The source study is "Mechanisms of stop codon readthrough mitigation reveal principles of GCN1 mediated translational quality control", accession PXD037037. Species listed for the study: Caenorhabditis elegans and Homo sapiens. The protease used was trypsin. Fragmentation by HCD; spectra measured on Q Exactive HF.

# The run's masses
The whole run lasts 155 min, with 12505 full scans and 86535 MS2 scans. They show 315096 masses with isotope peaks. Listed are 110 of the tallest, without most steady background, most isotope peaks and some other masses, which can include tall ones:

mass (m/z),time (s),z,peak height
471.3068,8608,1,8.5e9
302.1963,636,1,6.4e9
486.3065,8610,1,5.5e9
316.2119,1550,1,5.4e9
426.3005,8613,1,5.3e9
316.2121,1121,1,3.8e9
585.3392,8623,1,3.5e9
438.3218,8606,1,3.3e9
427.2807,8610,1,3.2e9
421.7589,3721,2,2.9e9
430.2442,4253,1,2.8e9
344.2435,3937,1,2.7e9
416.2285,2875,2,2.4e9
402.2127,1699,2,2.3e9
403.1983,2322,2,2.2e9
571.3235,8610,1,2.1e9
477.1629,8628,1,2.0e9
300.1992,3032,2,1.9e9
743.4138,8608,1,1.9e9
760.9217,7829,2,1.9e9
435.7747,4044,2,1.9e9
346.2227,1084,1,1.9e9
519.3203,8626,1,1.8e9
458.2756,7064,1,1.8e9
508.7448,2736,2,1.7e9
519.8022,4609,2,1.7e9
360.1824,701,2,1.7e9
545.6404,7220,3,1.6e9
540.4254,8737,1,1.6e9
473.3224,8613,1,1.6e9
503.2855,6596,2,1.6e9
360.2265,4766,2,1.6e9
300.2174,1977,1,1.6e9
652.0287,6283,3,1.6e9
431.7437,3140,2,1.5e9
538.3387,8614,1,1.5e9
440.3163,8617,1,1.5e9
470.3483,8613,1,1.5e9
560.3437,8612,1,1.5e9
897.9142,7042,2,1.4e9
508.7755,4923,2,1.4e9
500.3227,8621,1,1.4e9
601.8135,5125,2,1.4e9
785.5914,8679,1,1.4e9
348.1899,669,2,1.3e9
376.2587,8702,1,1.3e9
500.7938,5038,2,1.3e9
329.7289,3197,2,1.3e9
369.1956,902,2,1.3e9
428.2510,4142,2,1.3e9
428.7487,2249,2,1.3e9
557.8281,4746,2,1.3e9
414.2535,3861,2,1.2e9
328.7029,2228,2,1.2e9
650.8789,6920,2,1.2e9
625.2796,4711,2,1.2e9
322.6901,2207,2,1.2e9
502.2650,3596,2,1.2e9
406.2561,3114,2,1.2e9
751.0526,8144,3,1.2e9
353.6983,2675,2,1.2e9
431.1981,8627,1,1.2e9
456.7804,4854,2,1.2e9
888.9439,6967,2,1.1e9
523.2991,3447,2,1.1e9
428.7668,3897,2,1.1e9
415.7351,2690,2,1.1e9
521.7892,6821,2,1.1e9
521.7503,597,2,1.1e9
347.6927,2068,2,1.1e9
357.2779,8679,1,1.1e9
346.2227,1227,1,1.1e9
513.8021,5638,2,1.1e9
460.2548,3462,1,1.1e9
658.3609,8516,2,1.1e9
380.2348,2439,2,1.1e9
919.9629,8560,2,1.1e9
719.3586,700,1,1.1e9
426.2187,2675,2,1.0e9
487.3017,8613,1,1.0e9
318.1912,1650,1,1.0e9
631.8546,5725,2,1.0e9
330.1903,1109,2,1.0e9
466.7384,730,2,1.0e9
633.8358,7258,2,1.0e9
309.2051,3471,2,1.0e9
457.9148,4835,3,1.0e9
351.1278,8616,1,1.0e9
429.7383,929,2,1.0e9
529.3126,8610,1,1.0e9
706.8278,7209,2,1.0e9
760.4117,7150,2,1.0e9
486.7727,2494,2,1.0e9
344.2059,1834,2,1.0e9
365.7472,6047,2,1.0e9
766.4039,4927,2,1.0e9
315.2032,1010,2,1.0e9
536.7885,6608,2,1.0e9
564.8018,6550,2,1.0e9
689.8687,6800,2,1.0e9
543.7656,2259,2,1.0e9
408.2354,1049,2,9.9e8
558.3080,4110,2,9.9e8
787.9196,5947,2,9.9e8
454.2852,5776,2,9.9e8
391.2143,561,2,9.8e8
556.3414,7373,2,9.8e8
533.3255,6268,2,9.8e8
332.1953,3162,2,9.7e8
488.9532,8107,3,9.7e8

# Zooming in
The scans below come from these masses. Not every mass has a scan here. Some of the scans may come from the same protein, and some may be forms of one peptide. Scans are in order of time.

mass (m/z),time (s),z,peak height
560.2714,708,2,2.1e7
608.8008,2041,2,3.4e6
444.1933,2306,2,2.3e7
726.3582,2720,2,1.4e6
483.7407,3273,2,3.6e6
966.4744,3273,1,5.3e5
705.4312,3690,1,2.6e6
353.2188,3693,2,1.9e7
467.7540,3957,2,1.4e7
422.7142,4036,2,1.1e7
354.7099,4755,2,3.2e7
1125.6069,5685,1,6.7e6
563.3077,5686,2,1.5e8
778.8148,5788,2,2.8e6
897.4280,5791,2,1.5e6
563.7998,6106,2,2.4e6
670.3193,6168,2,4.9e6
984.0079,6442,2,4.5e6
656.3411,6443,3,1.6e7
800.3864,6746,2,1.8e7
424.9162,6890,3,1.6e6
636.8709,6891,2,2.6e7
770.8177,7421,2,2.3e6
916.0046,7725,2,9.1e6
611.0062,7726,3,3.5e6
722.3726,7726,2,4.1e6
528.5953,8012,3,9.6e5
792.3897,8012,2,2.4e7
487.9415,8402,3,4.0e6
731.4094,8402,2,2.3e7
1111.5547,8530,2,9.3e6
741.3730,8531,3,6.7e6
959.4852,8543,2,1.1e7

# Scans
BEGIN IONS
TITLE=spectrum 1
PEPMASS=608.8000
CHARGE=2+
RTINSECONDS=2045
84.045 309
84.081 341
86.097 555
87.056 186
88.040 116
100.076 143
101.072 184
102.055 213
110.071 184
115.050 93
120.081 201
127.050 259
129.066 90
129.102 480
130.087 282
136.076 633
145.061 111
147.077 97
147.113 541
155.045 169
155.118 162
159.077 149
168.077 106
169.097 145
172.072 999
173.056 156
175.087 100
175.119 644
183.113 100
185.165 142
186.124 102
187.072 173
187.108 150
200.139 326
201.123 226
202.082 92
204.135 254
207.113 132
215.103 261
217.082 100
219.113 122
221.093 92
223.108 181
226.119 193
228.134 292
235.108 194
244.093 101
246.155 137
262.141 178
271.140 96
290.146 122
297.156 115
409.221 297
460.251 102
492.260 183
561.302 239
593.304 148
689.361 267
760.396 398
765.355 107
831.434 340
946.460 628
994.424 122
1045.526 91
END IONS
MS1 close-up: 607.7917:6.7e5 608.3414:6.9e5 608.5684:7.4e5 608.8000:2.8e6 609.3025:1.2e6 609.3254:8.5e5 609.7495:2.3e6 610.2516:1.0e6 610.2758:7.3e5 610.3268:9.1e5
Best candidate: GNVDAAQTAVDR (high, 99%)
Protein: LUC7 related splicing factor homolog (CELE_Y119D3B.12, H2L0S8)
Fragment ions:
- b2, 172.072
- y1, 175.119
- y9, 946.460
- y7, 760.396
- y8, 831.434
- Q-17 immonium, 84.045
- y6, 689.361
- y5, 561.302
- N immonium, 87.056
- Q immonium, 101.072
- b2-17, 155.045
- y2, 290.146
- D immonium, 88.040
- y4, 460.251
- b3, 271.140
- y10, 1045.526

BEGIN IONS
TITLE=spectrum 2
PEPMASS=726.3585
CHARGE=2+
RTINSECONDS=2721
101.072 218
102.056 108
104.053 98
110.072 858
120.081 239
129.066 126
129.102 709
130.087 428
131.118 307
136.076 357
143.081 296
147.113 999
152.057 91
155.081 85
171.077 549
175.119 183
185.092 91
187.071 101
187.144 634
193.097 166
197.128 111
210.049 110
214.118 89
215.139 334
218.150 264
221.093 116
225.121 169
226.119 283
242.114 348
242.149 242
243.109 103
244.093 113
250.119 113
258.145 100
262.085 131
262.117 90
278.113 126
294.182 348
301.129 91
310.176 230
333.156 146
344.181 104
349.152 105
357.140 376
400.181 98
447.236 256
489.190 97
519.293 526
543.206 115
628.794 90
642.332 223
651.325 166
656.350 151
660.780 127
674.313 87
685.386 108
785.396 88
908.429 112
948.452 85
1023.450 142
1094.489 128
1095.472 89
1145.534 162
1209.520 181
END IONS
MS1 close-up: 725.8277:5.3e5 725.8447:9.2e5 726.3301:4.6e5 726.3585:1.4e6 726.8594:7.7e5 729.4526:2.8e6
Best candidate: TIELEM[Oxidation]QTSQQK (fairly high, 90%)
Protein: LUC7 related splicing factor homolog (CELE_Y119D3B.12, H2L0S8)
Fragment ions:
- y1, 147.113
- y1-18, 129.102
- a2, 187.144
- y1-17, 130.087
- b2, 215.139
- Q immonium, 101.072
- b2-18, 197.128
- E immonium, 102.056
- b3, 344.181
- y2-17, 258.145
- M immonium, 104.053

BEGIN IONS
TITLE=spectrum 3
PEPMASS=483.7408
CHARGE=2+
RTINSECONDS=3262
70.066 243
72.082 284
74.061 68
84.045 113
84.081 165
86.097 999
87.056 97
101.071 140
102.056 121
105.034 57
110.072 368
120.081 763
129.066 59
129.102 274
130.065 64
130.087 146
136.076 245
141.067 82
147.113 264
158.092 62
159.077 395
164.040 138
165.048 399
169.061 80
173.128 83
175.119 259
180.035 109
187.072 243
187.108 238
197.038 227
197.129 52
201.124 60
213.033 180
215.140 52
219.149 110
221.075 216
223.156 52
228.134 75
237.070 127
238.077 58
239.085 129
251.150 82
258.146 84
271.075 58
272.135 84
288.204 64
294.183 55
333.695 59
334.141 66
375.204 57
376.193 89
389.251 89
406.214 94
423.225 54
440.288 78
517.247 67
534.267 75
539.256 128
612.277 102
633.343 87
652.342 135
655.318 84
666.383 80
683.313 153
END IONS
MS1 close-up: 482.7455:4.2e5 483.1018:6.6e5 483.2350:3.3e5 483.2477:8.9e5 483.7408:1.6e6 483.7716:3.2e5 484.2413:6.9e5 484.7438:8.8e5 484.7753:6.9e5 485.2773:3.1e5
Best candidate: DAFVQMQK (high, 99%)
Protein: Putative serine protease F56F10.1 (F56F10.1, P90893)
Fragment ions:
- F immonium, 120.081
- a2, 159.077
- V immonium, 72.082
- y1-18, 129.102
- y1, 147.113
- b2, 187.072
- K-17 immonium, 84.081
- y1-17, 130.087
- Q immonium, 101.071
- Q-17 immonium, 84.045
- y3, 406.214
- y5, 633.343
- y2-17, 258.146
- b2-18, 169.061
- y4, 534.267
- y4-17, 517.247
- b3, 334.141
- internal-FVQ, 375.204

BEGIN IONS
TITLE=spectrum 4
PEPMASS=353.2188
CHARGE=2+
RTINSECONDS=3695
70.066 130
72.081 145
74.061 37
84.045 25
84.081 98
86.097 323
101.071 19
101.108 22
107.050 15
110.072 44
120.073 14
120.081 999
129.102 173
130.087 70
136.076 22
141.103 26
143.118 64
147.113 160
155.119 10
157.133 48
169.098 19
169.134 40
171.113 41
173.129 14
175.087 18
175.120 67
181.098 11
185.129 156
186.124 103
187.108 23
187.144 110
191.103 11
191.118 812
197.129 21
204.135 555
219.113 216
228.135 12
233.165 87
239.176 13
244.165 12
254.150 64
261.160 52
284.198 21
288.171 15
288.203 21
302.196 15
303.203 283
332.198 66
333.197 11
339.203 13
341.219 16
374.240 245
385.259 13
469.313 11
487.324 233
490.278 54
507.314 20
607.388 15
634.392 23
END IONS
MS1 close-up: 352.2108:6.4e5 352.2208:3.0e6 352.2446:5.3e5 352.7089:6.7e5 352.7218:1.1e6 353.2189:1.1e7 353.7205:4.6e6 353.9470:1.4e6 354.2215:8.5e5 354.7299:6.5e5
Best candidate: AFLAVGK (high, 99%)
Protein: DB domain-containing protein (CELE_F55H12.4, P90889)
Fragment ions:
- F immonium, 120.081
- a2, 191.118
- y2, 204.135
- L/I immonium, 86.097
- y3, 303.203
- y4, 374.240
- y5, 487.324
- b2, 219.113
- y1-18, 129.102
- y1, 147.113
- internal-LA, 185.129
- V immonium, 72.081
- y2-18, 186.124
- K-17 immonium, 84.081
- internal-FL-28, 233.165
- y1-17, 130.087
- b3, 332.198
- internal-AV-28, 143.118
- internal-FL, 261.160
- internal-LA-28, 157.133
- internal-AV, 171.113
- y6, 634.392
- y2-17, 187.108
- K immonium, 101.108
- internal-LAV, 284.198
- internal-LAVG, 341.219
- internal-AVG, 228.135
- y5^2, 244.165

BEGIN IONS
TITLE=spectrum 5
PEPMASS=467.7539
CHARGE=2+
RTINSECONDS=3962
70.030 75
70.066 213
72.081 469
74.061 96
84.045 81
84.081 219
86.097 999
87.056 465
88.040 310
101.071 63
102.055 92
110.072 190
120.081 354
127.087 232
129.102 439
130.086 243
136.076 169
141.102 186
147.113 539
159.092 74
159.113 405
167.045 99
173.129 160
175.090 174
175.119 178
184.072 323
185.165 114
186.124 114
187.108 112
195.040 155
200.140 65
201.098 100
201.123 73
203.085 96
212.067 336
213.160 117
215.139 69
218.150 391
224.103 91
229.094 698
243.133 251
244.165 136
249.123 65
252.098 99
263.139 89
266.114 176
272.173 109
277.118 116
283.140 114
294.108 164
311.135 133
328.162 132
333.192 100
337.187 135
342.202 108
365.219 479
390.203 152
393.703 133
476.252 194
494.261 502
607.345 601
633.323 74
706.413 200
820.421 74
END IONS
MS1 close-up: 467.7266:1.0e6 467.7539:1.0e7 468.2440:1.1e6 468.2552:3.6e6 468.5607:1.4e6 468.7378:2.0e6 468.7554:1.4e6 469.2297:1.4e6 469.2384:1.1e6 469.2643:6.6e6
Best candidate: NNVIEFAK (high, 99%)
Protein: PUM-HD domain-containing protein (puf-9, Q23191)
Fragment ions:
- L/I immonium, 86.097
- b2, 229.094
- y5, 607.345
- y1, 147.113
- y4, 494.261
- y3, 365.219
- V immonium, 72.081
- a1, 87.056
- y1-18, 129.102
- y2, 218.150
- F immonium, 120.081
- b2-17, 212.067
- internal-IE, 243.133
- y1-17, 130.086
- K-17 immonium, 84.081
- y6, 706.413
- y4-18, 476.252
- internal-IEF, 390.203
- b3-17, 311.135
- b3, 328.162
- internal-VI, 213.160
- internal-EF, 277.118
- internal-VI-28, 185.165
- internal-VIE, 342.202
- a2, 201.098
- E immonium, 102.055
- E-18 immonium, 84.045
- y2-17, 201.123
- internal-IE-28, 215.139
- y2-18, 200.140
- internal-EF-28, 249.123

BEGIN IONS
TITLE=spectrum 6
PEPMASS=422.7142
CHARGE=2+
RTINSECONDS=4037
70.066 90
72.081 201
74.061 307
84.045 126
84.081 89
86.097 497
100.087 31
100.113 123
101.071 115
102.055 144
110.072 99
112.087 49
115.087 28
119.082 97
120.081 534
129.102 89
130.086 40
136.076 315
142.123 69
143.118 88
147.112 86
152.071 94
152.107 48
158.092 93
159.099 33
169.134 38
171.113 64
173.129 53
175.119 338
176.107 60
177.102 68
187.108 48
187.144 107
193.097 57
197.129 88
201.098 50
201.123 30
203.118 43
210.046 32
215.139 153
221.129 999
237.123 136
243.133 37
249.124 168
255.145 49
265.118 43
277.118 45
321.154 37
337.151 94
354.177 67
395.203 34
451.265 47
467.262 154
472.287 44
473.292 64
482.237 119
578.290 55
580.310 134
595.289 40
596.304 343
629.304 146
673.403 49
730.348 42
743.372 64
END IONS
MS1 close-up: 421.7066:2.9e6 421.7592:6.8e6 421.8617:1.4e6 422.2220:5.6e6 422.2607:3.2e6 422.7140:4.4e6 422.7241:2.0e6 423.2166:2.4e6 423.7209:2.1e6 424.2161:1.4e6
Best candidate: TFNSTFK (fairly high, 85%)
Protein: Neuropilin and tolloid-like protein 2 (NETO2, Q8NC67, Homo sapiens)
Fragment ions:
- a2, 221.129
- F immonium, 120.081
- y5, 596.304
- a1, 74.061
- b2, 249.124
- y1-18, 129.102
- K-17 immonium, 84.081
- y1, 147.112
- y6, 743.372
- y5-18, 578.290
- y1-17, 130.086
Looks chimeric with: LTFSYGR [z=2] - y1 175.119, b2 215.139, y3 395.203, y4 482.237, y5 629.304, y6 730.348

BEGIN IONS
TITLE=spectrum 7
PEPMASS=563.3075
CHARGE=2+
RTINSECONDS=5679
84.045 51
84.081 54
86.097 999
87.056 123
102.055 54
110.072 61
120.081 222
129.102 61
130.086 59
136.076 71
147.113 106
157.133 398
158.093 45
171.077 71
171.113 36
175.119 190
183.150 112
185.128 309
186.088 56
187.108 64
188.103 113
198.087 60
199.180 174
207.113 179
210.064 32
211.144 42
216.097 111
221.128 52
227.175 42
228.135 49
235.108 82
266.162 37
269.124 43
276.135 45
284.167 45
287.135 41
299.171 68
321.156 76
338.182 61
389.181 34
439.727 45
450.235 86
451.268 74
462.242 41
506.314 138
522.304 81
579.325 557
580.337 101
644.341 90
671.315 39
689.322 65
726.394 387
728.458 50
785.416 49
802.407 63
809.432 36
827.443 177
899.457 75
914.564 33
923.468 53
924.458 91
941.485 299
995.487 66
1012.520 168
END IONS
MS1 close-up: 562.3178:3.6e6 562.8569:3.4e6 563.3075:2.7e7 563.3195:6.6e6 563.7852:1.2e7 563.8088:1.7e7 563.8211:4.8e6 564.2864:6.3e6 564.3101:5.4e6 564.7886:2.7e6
Best candidate: LANTFGALYR (high, 99%)
Protein: Probable ATP synthase subunit g 1, mitochondrial (asg-1, P90921)
Fragment ions:
- L/I immonium, 86.097
- y5, 579.325
- a2, 157.133
- y6, 726.394
- b2, 185.128
- y8, 941.485
- F immonium, 120.081
- y1, 175.119
- y7, 827.443
- y9, 1012.520
- N immonium, 87.056
- internal-NT-28, 188.103
- internal-NT, 216.097
- y8-17, 924.458
- y4, 522.304
- y2-17, 321.156
- y3, 451.268
- Y immonium, 136.076
- b3, 299.171
- y9-17, 995.487
- y2, 338.182
- internal-NT-18, 198.087
- internal-AN, 186.088
- y8-18, 923.468
- internal-FGA, 276.135
- y1-17, 158.093
- internal-ANT-18, 269.124
- y8-18^2, 462.242
- internal-ANT, 287.135
- y7-18, 809.432

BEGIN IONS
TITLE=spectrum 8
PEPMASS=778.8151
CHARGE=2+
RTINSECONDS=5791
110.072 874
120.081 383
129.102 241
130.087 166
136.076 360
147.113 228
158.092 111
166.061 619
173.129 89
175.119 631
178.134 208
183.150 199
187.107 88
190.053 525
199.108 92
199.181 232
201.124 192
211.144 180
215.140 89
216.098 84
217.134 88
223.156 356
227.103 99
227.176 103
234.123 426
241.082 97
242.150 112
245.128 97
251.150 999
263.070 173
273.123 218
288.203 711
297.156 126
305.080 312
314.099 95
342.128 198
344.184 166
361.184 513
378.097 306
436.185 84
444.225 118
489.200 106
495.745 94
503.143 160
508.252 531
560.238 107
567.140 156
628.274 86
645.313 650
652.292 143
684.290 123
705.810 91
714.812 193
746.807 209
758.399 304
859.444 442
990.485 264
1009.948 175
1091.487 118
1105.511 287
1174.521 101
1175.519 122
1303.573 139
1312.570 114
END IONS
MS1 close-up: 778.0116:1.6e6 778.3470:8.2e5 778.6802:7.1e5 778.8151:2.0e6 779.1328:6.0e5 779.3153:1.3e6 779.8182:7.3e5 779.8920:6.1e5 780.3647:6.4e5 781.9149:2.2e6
Best candidate: [Acetyl]-M[Oxidation]DM[Oxidation]DMTLHFGER (high, 99%)
Protein: Copper transport protein (CELE_F31E8.4, Q19936)
Fragment ions:
- internal-LH, 251.150
- H immonium, 110.072
- y5, 645.313
- y1, 175.119
- y4, 508.252
- b1, 190.053
- y3, 361.184
- y7, 859.444
- F immonium, 120.081
- internal-LH-28, 223.156
- b2, 305.080
- internal-DM[Oxidation]D, 378.097
- y6, 758.399
- y9, 1105.511
- y8, 990.485
- internal-DM[Oxidation], 263.070
- b4-64, 503.143
- b4, 567.140
- y11-64^2, 652.292
- y11-64, 1303.573
- y11^2, 684.290
- y1-17, 158.092
- b2-64, 241.082
- y8^2, 495.745
- internal-TL, 215.140

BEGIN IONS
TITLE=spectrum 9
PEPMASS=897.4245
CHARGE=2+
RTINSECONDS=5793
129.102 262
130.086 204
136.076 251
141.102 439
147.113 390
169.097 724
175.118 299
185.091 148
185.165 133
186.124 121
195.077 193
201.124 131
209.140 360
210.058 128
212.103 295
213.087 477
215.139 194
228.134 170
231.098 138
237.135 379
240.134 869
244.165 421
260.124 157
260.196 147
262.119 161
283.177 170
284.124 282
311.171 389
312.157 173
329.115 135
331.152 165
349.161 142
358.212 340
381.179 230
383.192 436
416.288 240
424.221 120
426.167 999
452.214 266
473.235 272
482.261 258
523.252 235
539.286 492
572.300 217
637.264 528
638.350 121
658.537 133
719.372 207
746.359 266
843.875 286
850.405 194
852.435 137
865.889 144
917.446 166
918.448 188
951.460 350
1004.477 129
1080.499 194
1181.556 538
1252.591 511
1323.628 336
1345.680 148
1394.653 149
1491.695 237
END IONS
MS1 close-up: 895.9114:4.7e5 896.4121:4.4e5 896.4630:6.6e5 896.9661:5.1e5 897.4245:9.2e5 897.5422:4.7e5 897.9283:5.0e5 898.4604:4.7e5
Best candidate: ETAPAAATETMFVDNPK via the M+1 peak (high, 99%)
Protein: Gamma-glutamyltranspeptidase 1 (CELE_H14N18.4, H2L0B7)
Fragment ions:
- internal-APA, 240.134
- y10, 1181.556
- y11, 1252.591
- b2-18, 213.087
- y2, 244.165
- y1, 147.113
- internal-APAA, 311.171
- y8, 951.460
- y3, 358.212
- y12, 1323.628
- b3-18, 284.124
- y4, 473.235
- b5-18, 452.214
- y14^2, 746.359
- y1-18, 129.102
- y14, 1491.695
- b6-18, 523.252
- b4-18, 381.179
- y5, 572.300
- y6, 719.372
- y1-17, 130.086
- y7, 850.405
- y9, 1080.499
- y13, 1394.653
- b2, 231.098

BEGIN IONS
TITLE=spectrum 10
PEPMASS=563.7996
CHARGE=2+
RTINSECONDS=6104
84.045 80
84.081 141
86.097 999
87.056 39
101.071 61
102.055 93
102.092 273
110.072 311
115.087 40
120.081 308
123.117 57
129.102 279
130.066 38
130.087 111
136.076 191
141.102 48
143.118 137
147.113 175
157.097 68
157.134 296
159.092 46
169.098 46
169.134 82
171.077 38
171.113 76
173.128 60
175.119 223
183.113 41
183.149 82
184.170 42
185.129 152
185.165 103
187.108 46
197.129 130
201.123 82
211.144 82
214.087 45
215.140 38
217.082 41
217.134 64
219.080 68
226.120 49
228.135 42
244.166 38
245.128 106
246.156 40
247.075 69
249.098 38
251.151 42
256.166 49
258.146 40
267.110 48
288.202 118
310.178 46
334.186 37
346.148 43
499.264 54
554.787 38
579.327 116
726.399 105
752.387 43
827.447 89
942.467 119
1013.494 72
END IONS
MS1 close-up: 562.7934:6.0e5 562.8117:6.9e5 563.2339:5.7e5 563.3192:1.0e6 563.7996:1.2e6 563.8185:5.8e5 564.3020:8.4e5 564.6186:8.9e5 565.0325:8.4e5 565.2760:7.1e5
Against scan 7, the neutral mass is about 0.98 Da heavier. Recurring here: that scan's b2, y1, y5, y6 and y7. Shifted by that mass: that scan's y8 to 942.467, y9 to 1013.494.
Best candidate: LAN[Deamidated]TFGALYR (high, 99%)
Protein: Probable ATP synthase subunit g 1, mitochondrial (asg-1, P90921)
Fragment ions:
- L/I immonium, 86.097
- F immonium, 120.081
- a2, 157.134
- y1, 175.119
- Y immonium, 136.076
- b2, 185.129
- y8, 942.467
- y5, 579.327
- y6, 726.399
- y7, 827.447
- y9, 1013.494
- p-18^2, 554.787

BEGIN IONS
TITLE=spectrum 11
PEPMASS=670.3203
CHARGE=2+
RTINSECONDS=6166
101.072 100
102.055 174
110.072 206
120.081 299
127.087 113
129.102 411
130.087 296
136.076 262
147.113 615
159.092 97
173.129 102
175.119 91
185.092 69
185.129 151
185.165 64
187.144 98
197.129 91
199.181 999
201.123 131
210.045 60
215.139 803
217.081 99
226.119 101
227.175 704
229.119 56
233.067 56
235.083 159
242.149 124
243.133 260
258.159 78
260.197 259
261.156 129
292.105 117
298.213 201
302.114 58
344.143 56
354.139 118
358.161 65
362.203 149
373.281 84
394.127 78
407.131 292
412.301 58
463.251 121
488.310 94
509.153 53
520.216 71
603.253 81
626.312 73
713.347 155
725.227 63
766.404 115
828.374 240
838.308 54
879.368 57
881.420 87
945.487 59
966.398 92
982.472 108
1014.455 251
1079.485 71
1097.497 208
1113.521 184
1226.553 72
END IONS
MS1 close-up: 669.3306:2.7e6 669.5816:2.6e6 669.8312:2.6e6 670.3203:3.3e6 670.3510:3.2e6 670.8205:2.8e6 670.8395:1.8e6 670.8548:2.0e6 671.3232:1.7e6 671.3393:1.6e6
Best candidate: LEDTDYDDLLK (high, 99%)
Protein: Guanosine-3',5'-bis(diphosphate) 3'-pyrophosphohydrolase MESH1 (CELE_ZK909.3, O18307)
Fragment ions:
- a2, 215.139
- y1, 147.113
- y1-18, 129.102
- y1-17, 130.087
- Y immonium, 136.076
- b2, 243.133
- y2, 260.197
- y9, 1097.497
- E immonium, 102.055
- y6, 766.404
- y8, 982.472
- y4, 488.310
- y7, 881.420
- y3, 373.281
- internal-DYD, 394.127
- y10, 1226.553
- y9-18, 1079.485
- b3, 358.161
- internal-DDL, 344.143
- internal-DYDD, 509.153

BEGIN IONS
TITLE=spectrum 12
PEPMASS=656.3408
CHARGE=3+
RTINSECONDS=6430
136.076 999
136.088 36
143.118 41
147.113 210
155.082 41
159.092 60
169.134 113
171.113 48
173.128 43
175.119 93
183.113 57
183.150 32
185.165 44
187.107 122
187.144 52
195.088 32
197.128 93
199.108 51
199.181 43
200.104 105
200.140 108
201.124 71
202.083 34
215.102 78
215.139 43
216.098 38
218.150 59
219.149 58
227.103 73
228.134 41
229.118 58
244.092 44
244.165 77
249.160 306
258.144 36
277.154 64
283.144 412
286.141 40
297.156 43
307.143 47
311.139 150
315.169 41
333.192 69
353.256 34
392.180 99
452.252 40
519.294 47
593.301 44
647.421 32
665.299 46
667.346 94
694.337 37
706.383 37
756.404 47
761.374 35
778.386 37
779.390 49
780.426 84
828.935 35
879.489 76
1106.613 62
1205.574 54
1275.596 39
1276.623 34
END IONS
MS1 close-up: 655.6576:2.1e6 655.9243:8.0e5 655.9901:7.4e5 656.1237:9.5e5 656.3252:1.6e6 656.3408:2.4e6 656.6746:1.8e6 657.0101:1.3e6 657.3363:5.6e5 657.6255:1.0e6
Best candidate: YFVEQGHNIVLSQSFAK (high, 99%)
Protein: Aspartate aminotransferase (got-2.2, Q17994)
Fragment ions:
- Y immonium, 136.076
- a2, 283.144
- y1, 147.113
- b2, 311.139
- y2-18, 200.140
- y6, 667.346
- y7, 780.426
- y8, 879.489
- y2-17, 201.124
- y10, 1106.613
- y2, 218.150
- internal-VE, 229.118
- y3^2, 183.113
- y14^2, 779.390
- internal-NI, 228.134
- y4, 452.252
- internal-SQ, 216.098
- y13-17^2, 706.383
- y15^2, 828.935
- internal-GH, 195.088

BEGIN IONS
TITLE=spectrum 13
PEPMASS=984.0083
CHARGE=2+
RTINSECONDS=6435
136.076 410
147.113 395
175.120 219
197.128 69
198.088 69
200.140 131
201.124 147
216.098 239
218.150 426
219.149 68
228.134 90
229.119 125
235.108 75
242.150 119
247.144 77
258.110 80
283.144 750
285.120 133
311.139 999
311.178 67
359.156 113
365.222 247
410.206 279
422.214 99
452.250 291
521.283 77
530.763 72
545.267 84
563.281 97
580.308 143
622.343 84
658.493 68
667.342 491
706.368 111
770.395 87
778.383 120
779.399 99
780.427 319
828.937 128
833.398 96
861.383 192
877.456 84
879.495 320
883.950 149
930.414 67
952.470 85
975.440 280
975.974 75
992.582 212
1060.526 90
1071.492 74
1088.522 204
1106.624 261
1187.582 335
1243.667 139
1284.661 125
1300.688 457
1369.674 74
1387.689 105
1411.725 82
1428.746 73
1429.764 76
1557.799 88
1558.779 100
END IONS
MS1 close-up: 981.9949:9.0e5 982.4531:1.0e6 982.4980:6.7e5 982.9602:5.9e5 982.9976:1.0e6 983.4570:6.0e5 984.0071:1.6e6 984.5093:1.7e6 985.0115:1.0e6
Same neutral mass as scan 12, in a different charge state and at about the same time. The peaks in common include that scan's y2, y4, y6, y7, y8, y10, y14^2 and y15^2.
Best candidate: YFVEQGHNIVLSQSFAK (high, 99%)
Protein: Aspartate aminotransferase (got-2.2, Q17994)
Fragment ions:
- b2, 311.139
- a2, 283.144
- y6, 667.342
- b11, 1300.688
- y2, 218.150
- Y immonium, 136.076
- y1, 147.113
- b10, 1187.582
- y8, 879.495
- y7, 780.427
- y4, 452.250
- b8, 975.440
- b3, 410.206
- y10, 1106.624
- y3, 365.222
- internal-SQ, 216.098
- y9, 992.582
- b9, 1088.522
- b7, 861.383
- y2-17, 201.124
- y5, 580.308
- y11, 1243.667
- y2-18, 200.140
- y15^2, 828.937
- internal-VE, 229.119
- y13-17^2, 706.368
- b12, 1387.689
- internal-GHNI, 422.214
- y14^2, 779.399
- y5-17, 563.281
- a7, 833.398
- a9, 1060.526
- internal-NI, 228.134
- y14, 1557.799
- y14-18^2, 770.395
- y11^2, 622.343
- y13-17, 1411.725
- internal-EQ, 258.110
- internal-FV, 247.144
- internal-SF, 235.108
- b12-18, 1369.674
- b9-17, 1071.492
- y13, 1428.746
- internal-SQ-18, 198.088
- internal-FV-28, 219.149

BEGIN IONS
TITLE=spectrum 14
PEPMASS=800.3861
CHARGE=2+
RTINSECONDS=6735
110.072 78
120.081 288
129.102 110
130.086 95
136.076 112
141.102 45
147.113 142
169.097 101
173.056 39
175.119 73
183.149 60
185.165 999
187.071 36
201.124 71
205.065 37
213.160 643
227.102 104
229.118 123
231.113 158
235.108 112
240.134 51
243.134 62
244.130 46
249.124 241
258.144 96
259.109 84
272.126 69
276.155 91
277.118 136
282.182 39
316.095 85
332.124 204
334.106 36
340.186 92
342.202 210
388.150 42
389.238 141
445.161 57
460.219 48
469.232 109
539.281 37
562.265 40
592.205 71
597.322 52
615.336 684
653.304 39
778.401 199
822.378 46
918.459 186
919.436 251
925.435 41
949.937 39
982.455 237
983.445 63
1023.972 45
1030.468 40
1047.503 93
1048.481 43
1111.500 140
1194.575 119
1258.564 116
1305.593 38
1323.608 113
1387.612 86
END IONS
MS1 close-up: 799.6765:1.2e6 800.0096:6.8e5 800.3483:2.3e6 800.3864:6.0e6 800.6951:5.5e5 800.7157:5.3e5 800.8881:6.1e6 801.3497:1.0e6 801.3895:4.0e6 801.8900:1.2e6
Best candidate: LVEFEGM[Oxidation]YPELEK (high, 99%)
Protein: Guanosine-3',5'-bis(diphosphate) 3'-pyrophosphohydrolase MESH1 (CELE_ZK909.3, O18307)
Fragment ions:
- a2, 185.165
- y5, 615.336
- b2, 213.160
- F immonium, 120.081
- internal-EF-28, 249.124
- y8, 982.455
- b3, 342.202
- y6, 778.401
- y8-64, 918.459
- y1, 147.113
- y3, 389.238
- y9, 1111.500
- internal-EF, 277.118
- internal-VE, 229.118
- y10-64, 1194.575
- y10, 1258.564
- y11-64, 1323.608
- Y immonium, 136.076
- y1-18, 129.102
- internal-PELE, 469.232
- internal-PE, 227.102
- y2-18, 258.144
- y1-17, 130.086
- y9-64, 1047.503
- internal-PEL, 340.186
- y2, 276.155
- y11, 1387.612
- internal-EGM[Oxidation]-18, 316.095
- internal-EF-18, 259.109
- internal-VE-28, 201.124
- internal-EL, 243.134
- y5-18, 597.322
- b7, 822.378
- y7, 925.435
- internal-GM[Oxidation], 205.065
- internal-EG, 187.071
- internal-EGM[Oxidation], 334.106

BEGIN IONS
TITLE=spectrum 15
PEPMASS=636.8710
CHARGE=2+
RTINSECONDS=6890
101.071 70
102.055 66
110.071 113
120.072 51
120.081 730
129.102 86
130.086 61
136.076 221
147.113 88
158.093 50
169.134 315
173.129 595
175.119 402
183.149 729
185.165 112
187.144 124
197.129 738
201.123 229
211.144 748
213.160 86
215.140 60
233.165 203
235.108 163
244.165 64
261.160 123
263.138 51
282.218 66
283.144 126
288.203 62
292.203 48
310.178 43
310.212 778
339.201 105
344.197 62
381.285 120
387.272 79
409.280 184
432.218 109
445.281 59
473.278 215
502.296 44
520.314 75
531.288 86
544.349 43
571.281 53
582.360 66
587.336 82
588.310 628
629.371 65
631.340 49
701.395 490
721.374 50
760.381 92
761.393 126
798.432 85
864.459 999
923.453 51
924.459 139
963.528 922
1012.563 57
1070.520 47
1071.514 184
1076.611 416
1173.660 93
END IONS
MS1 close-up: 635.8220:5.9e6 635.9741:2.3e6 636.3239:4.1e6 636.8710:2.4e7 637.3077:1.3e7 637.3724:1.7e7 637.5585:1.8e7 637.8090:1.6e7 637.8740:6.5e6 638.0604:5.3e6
Best candidate: VPIVYIGVGAER (high, 99%)
Protein: Adenylosuccinate synthetase (adss-1, P91134)
Fragment ions:
- y8, 864.459
- y9, 963.528
- b3, 310.212
- internal-PI, 211.144
- b2, 197.129
- internal-PI-28, 183.149
- y6, 588.310
- y7, 701.395
- y10, 1076.611
- y1, 175.119
- a2, 169.134
- Y immonium, 136.076
- internal-PIVY, 473.278
- b4, 409.280
- a4, 381.285
- internal-IV-28, 185.165
- y4, 432.218
- y11, 1173.660
- y5, 531.288
- internal-IV, 213.160
- y11^2, 587.336
- a3, 282.218
- E immonium, 102.055
- y6-17, 571.281
- internal-VY, 263.138
- y1-17, 158.093
- b3-18, 292.203

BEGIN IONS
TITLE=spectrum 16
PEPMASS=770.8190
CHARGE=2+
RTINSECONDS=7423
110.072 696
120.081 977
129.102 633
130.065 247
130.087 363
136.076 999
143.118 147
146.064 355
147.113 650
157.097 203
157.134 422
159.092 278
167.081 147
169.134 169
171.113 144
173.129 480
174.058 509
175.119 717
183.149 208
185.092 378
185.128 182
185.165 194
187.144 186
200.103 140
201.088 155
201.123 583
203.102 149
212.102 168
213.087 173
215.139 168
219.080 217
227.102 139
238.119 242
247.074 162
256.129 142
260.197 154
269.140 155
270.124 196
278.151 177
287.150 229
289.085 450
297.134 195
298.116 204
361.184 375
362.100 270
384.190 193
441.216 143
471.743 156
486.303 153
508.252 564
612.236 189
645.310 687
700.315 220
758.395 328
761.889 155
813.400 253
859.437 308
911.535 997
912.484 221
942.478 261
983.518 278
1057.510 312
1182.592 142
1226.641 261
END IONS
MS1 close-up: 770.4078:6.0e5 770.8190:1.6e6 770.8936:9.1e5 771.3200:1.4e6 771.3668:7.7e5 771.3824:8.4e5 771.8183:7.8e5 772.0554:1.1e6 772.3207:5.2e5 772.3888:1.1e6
Against scan 8, this peptide measures about 15.99 Da lighter. Recurring here: scan 8's y1, y3, y4, y5, y6 and y7. Moved by the same mass: scan 8's b1 to 174.058, b2 to 289.085.
Best candidate: [Acetyl]-MDMDM[Oxidation]TLHFGER (medium, 80%); or [Acetyl]-MDM[Oxidation]DMTLHFGER (very low, 20%)
The site of the modification is ambiguous.
Protein: Copper transport protein (CELE_F31E8.4, Q19936)
Fragment ions, taking the likeliest candidate:
- F immonium, 120.081
- y1, 175.119
- H immonium, 110.072
- y5, 645.310
- y4, 508.252
- b1, 174.058
- b2, 289.085
- y3, 361.184
- a1, 146.064
- y6, 758.395
- y9-64, 1057.510
- y7, 859.437
- internal-DMD, 362.100
- y8-64, 942.478

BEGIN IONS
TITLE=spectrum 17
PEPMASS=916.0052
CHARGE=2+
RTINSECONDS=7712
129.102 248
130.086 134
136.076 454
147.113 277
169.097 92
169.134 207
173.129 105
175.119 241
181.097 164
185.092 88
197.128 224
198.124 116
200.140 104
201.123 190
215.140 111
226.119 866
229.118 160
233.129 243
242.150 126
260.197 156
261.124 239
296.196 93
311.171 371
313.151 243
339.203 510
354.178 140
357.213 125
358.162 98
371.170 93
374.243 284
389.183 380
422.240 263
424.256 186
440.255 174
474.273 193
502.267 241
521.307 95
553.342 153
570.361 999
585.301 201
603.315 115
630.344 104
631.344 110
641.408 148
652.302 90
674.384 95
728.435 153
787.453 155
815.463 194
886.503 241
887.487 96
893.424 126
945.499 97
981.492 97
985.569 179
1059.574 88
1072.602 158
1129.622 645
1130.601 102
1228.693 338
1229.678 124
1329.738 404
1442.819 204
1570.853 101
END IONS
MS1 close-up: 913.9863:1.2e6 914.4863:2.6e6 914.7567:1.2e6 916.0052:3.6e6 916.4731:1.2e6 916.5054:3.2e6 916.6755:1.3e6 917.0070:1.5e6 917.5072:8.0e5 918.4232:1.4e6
Best candidate: YPQLTVGSVASSAPVNLK (high, 99%)
Protein: Putative serine protease F56F10.1 (F56F10.1, P90893)
Fragment ions:
- y5, 570.361
- internal-PQ, 226.119
- y12, 1129.622
- internal-PQL, 339.203
- Y immonium, 136.076
- y14, 1329.738
- b3, 389.183
- internal-PVN, 311.171
- y13, 1228.693
- y3, 374.243
- y1, 147.113
- y1-18, 129.102
- a2, 233.129
- b4, 502.267
- y9, 886.503
- b2, 261.124
- internal-PV, 197.128
- internal-PV-28, 169.134
- y15, 1442.819
- b5-18, 585.301
- y8, 815.463
- a4, 474.273
- internal-TV, 201.123
- internal-PVNL, 424.256
- y10, 985.569
- y11, 1072.602
- y2, 260.197
- y7, 728.435
- y1-17, 130.086
- internal-QL, 242.150
- y3-17, 357.213
- internal-PQ-28, 198.124
- b5, 603.315
- internal-LT, 215.140
- internal-TV-28, 173.129
- b9, 945.499
- b3-18, 371.170
- internal-AP, 169.097

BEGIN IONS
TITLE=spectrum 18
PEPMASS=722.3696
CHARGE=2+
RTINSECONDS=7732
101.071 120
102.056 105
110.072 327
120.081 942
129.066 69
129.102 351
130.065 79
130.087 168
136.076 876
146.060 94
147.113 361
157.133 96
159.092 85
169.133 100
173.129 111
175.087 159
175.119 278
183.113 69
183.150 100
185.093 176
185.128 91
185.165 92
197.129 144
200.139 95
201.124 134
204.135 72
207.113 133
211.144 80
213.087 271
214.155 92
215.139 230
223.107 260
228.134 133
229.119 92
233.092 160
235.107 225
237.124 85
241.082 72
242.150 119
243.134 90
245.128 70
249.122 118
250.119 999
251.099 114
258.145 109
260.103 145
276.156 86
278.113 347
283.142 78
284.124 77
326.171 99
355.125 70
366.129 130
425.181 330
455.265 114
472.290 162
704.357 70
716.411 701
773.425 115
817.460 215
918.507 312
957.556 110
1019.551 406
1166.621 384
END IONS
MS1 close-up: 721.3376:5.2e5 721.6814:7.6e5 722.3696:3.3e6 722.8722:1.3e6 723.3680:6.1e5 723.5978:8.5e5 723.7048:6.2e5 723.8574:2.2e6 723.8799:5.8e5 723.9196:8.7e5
Best candidate: NYFTTTPFPISR (high, 99%)
Protein: PUM-HD domain-containing protein (puf-9, Q23191)
Fragment ions:
- a2, 250.119
- F immonium, 120.081
- Y immonium, 136.076
- y6, 716.411
- y9, 1019.551
- y10, 1166.621
- b2, 278.113
- b3, 425.181
- y8, 918.507
- y1, 175.119
- y7, 817.460
- y4, 472.290
- b2-18, 260.103
- internal-IS, 201.124
- internal-FT, 249.122
- y4-17, 455.265
- internal-IS-28, 173.129
- internal-PI-28, 183.150
- internal-PI, 211.144
- y2-17, 245.128
- internal-IS-18, 183.113

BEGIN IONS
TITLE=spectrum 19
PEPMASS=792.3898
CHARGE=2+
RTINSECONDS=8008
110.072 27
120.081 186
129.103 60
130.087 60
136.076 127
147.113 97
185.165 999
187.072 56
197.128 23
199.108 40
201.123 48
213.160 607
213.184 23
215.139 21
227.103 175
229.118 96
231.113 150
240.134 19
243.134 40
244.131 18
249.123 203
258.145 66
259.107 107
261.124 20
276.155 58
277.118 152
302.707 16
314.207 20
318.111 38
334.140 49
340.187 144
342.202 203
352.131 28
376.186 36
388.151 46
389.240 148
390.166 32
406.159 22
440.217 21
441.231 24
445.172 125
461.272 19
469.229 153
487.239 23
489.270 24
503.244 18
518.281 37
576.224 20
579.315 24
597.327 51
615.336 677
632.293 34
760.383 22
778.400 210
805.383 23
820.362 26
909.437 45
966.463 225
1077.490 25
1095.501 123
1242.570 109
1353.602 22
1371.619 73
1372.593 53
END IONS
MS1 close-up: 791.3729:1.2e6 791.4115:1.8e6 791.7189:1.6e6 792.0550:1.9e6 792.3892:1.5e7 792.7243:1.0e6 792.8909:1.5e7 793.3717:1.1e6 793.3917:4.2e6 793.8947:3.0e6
Compared with scan 14, this peptide measures about 15.99 Da lighter. Shared peaks include that scan's b2, b3, y1, y2, y3, y5 and y6. Shifted by that mass: scan 14's y7 to 909.437, y8 to 966.463, y9 to 1095.501, y10 to 1242.570, y11 to 1371.619.
Best candidate: LVEFEGMYPELEK (high, 99%)
Protein: Guanosine-3',5'-bis(diphosphate) 3'-pyrophosphohydrolase MESH1 (CELE_ZK909.3, O18307)
Fragment ions:
- a2, 185.165
- y5, 615.336
- b2, 213.160
- y8, 966.463
- y6, 778.400
- internal-EF-28, 249.123
- b3, 342.202
- F immonium, 120.081
- internal-PE, 227.103
- internal-PELE, 469.229
- internal-EF, 277.118
- y3, 389.240
- internal-PEL, 340.187
- Y immonium, 136.076
- y9, 1095.501
- y10, 1242.570
- internal-EF-18, 259.107
- y1, 147.113
- internal-VE, 229.118
- y11, 1371.619
- y2-18, 258.145
- y1-17, 130.087
- y1-18, 129.103
- y2, 276.155
- internal-EG, 187.072
- y5-18, 597.327
- internal-FEG, 334.140
- internal-VE-28, 201.123
- internal-EFE-18, 388.151
- y7, 909.437
- internal-EL, 243.134
- internal-PE-28, 199.108
- internal-EGM, 318.111
- y4, 518.281
- internal-VEF, 376.186
- internal-YPE, 390.166
- internal-GMY, 352.131
- y9-18, 1077.490
- b4, 489.270
- y6-18, 760.383
- internal-EFE, 406.159
- y11-18, 1353.602
- internal-EL-28, 215.139
- internal-YP, 261.124
- a3, 314.207
- a4, 461.272

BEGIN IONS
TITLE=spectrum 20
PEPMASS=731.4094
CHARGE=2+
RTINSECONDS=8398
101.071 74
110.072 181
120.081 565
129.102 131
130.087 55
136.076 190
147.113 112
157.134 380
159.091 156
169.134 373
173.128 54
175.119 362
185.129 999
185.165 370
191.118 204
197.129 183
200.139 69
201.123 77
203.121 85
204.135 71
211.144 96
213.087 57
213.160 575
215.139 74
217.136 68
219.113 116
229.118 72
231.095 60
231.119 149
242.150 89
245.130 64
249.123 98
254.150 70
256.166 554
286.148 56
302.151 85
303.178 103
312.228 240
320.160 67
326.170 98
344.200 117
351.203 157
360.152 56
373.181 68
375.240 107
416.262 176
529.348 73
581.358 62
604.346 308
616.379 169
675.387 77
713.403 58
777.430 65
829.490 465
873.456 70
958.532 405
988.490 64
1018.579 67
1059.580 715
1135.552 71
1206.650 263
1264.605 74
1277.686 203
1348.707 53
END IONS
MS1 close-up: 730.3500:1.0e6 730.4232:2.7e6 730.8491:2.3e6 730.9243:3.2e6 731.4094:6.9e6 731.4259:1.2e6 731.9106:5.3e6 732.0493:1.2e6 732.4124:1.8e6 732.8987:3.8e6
Best candidate: LAAFTEVNSILQR (high, 99%)
Protein: DB domain-containing protein (CELE_F55H12.4, P90889)
Fragment ions:
- b2, 185.129
- y9, 1059.580
- F immonium, 120.081
- b3, 256.166
- y7, 829.490
- y8, 958.532
- a2, 157.134
- y1, 175.119
- y10, 1206.650
- internal-AF-28, 191.118
- y11, 1277.686
- y3, 416.262
- y5, 616.379
- internal-AF, 219.113
- y2, 303.178
- internal-FT, 249.123
- internal-LQ, 242.150
- internal-AFT-18, 302.151
- internal-SI, 201.123
- Q immonium, 101.071
- y4, 529.348
- internal-EV, 229.118
- internal-AFT, 320.160
- y2-17, 286.148
- internal-SI-28, 173.128

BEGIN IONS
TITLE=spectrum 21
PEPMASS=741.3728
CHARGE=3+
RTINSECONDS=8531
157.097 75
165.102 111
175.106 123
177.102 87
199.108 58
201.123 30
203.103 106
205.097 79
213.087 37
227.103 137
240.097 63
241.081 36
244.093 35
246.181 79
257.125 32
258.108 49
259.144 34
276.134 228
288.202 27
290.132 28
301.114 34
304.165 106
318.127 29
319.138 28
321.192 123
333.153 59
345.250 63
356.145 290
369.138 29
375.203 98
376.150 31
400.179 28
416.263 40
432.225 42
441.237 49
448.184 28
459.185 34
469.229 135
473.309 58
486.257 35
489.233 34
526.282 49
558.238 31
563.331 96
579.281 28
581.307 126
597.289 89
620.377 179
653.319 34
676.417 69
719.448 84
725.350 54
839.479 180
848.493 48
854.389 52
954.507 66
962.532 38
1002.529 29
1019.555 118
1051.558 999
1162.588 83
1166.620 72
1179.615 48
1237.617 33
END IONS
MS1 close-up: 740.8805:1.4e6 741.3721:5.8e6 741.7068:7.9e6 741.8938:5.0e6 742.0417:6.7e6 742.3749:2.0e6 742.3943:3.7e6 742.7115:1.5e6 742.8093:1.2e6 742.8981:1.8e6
Best candidate: TTPEEIQQEFGNEVFQVVK (high, 99%)
Protein: Guanosine-3',5'-bis(diphosphate) 3'-pyrophosphohydrolase MESH1 (CELE_ZK909.3, O18307)
Fragment ions:
- y5, 620.377
- a2, 175.106
- y9, 1019.555
- b2, 203.103
- y6, 719.448
- y2, 246.181
- y10, 1166.620
- y3, 345.250
- y4, 473.309
- y7, 848.493
- y8, 962.532
- b6-18, 653.319
- b5, 558.238
- y9-17, 1002.529

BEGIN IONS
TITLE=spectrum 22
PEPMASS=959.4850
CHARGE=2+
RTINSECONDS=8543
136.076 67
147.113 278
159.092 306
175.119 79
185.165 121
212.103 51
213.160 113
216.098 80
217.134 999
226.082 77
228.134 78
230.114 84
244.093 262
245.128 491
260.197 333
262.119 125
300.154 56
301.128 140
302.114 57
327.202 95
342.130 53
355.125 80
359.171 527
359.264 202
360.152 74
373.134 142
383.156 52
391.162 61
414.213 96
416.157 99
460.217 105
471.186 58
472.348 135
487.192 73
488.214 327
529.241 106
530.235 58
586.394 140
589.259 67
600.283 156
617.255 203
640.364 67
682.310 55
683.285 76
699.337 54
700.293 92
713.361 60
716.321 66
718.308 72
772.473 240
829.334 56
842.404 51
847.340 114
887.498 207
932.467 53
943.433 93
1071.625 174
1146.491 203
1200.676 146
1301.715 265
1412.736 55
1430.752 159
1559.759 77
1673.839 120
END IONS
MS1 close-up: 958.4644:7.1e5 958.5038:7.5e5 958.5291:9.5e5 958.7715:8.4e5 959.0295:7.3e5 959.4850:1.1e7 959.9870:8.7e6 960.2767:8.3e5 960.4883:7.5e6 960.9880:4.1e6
Best candidate: PFNEETELADWNLVLK (high, 99%)
Protein: Guanosine-3',5'-bis(diphosphate) 3'-pyrophosphohydrolase MESH1 (CELE_ZK909.3, O18307)
Fragment ions:
- a2, 217.134
- b3, 359.171
- b2, 245.128
- y2, 260.197
- b4, 488.214
- W immonium, 159.092
- y1, 147.113
- y11, 1301.715
- internal-NE, 244.093
- y6, 772.473
- y7, 887.498
- b10, 1146.491
- b5, 617.255
- y3, 359.264
- y9, 1071.625
- y12, 1430.752
- y10, 1200.676
- internal-NEE, 373.134
- internal-WN, 301.128
- y5, 586.394
- y4, 472.348
- internal-FN, 262.119
- internal-LV-28, 185.165
- y14, 1673.839
- b7, 847.340
- internal-LV, 213.160
- internal-DWNL, 529.241
- a4, 460.217
- internal-DWN, 416.157
- internal-WNL, 414.213
- internal-NLV, 327.202
- b6-18, 700.293
- internal-NEE-18, 355.125
- internal-NE-28, 216.098
- internal-NL, 228.134
- internal-NE-18, 226.082
- internal-ADWN, 487.192
- b6, 718.308
- a5, 589.259
- internal-FNE, 391.162
- b4-17, 471.186
- internal-DW, 302.114
- b7-18, 829.334
- internal-LAD, 300.154
- y12-18, 1412.736

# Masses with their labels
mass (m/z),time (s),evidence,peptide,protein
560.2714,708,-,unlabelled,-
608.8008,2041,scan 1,GNVDAAQTAVDR,LUC7 related splicing factor homolog (H2L0S8)
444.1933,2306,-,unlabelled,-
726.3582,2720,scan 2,TIELEM[Oxidation]QTSQQK,LUC7 related splicing factor homolog (H2L0S8)
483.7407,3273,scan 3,DAFVQMQK,F56F10.1
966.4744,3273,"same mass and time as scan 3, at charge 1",DAFVQMQK,F56F10.1
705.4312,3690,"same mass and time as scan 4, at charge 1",AFLAVGK,DB domain-containing protein (P90889)
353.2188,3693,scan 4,AFLAVGK,DB domain-containing protein (P90889)
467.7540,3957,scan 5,NNVIEFAK,puf-9
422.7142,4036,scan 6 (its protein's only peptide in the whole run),TFNSTFK,NETO2 (rests on one peptide)
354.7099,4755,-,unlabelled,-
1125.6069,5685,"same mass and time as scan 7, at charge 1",LANTFGALYR,asg-1
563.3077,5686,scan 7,LANTFGALYR,asg-1
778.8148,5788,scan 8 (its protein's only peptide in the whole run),[Acetyl]-M[Oxidation]DM[Oxidation]DMTLHFGER,Copper transport protein (Q19936) (rests on one peptide)
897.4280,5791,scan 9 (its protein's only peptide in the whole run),ETAPAAATETMFVDNPK via the M+1 peak,Gamma-glutamyltranspeptidase 1 (H2L0B7) (rests on one peptide)
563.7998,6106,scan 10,LAN[Deamidated]TFGALYR,asg-1
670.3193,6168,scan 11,LEDTDYDDLLK,"Guanosine-3',5'-bis(diphosphate) 3'-pyrophosphohydrolase MESH1 (O18307)"
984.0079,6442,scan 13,YFVEQGHNIVLSQSFAK,got-2.2
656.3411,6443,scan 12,YFVEQGHNIVLSQSFAK,got-2.2
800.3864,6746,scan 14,LVEFEGM[Oxidation]YPELEK,"Guanosine-3',5'-bis(diphosphate) 3'-pyrophosphohydrolase MESH1 (O18307)"
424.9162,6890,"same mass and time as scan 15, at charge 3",VPIVYIGVGAER,adss-1
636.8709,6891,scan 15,VPIVYIGVGAER,adss-1
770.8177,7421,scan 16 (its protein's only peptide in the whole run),[Acetyl]-MDMDM[Oxidation]TLHFGER (site uncertain),Copper transport protein (Q19936) (rests on one peptide)
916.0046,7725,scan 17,YPQLTVGSVASSAPVNLK,F56F10.1
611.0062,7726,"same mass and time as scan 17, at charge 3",YPQLTVGSVASSAPVNLK,F56F10.1
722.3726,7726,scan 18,NYFTTTPFPISR,puf-9
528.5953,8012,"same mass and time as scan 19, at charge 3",LVEFEGMYPELEK,"Guanosine-3',5'-bis(diphosphate) 3'-pyrophosphohydrolase MESH1 (O18307)"
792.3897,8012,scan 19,LVEFEGMYPELEK,"Guanosine-3',5'-bis(diphosphate) 3'-pyrophosphohydrolase MESH1 (O18307)"
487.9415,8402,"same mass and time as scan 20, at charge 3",LAAFTEVNSILQR,DB domain-containing protein (P90889)
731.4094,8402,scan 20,LAAFTEVNSILQR,DB domain-containing protein (P90889)
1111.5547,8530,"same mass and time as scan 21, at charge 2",TTPEEIQQEFGNEVFQVVK,"Guanosine-3',5'-bis(diphosphate) 3'-pyrophosphohydrolase MESH1 (O18307)"
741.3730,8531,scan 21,TTPEEIQQEFGNEVFQVVK,"Guanosine-3',5'-bis(diphosphate) 3'-pyrophosphohydrolase MESH1 (O18307)"
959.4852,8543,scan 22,PFNEETELADWNLVLK,"Guanosine-3',5'-bis(diphosphate) 3'-pyrophosphohydrolase MESH1 (O18307)"

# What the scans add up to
- Scans 1 and 2: 2 peptides of LUC7 related splicing factor homolog (CELE_Y119D3B.12, H2L0S8). These scans cover residues 154-165 and 244-255 of its 339 residues.
- Scans 3 and 17: 2 peptides of Putative serine protease F56F10.1 (F56F10.1, P90893). These scans cover residues 195-212 and 239-246 of its 540 residues.
- Scans 4 and 20: 2 peptides of DB domain-containing protein (CELE_F55H12.4, P90889). These scans cover residues 104-116 and 125-131 of its 208 residues.
- Scans 5 and 18: 2 peptides of PUM-HD domain-containing protein (puf-9, Q23191). These scans cover residues 71-82 and 345-352 of its 703 residues.
- Scans 11, 14, 19, 21 and 22: 4 peptides of Guanosine-3',5'-bis(diphosphate) 3'-pyrophosphohydrolase MESH1 (CELE_ZK909.3, O18307). These scans cover residues 10-22, 33-43, 48-63 and 121-139 of its 229 residues.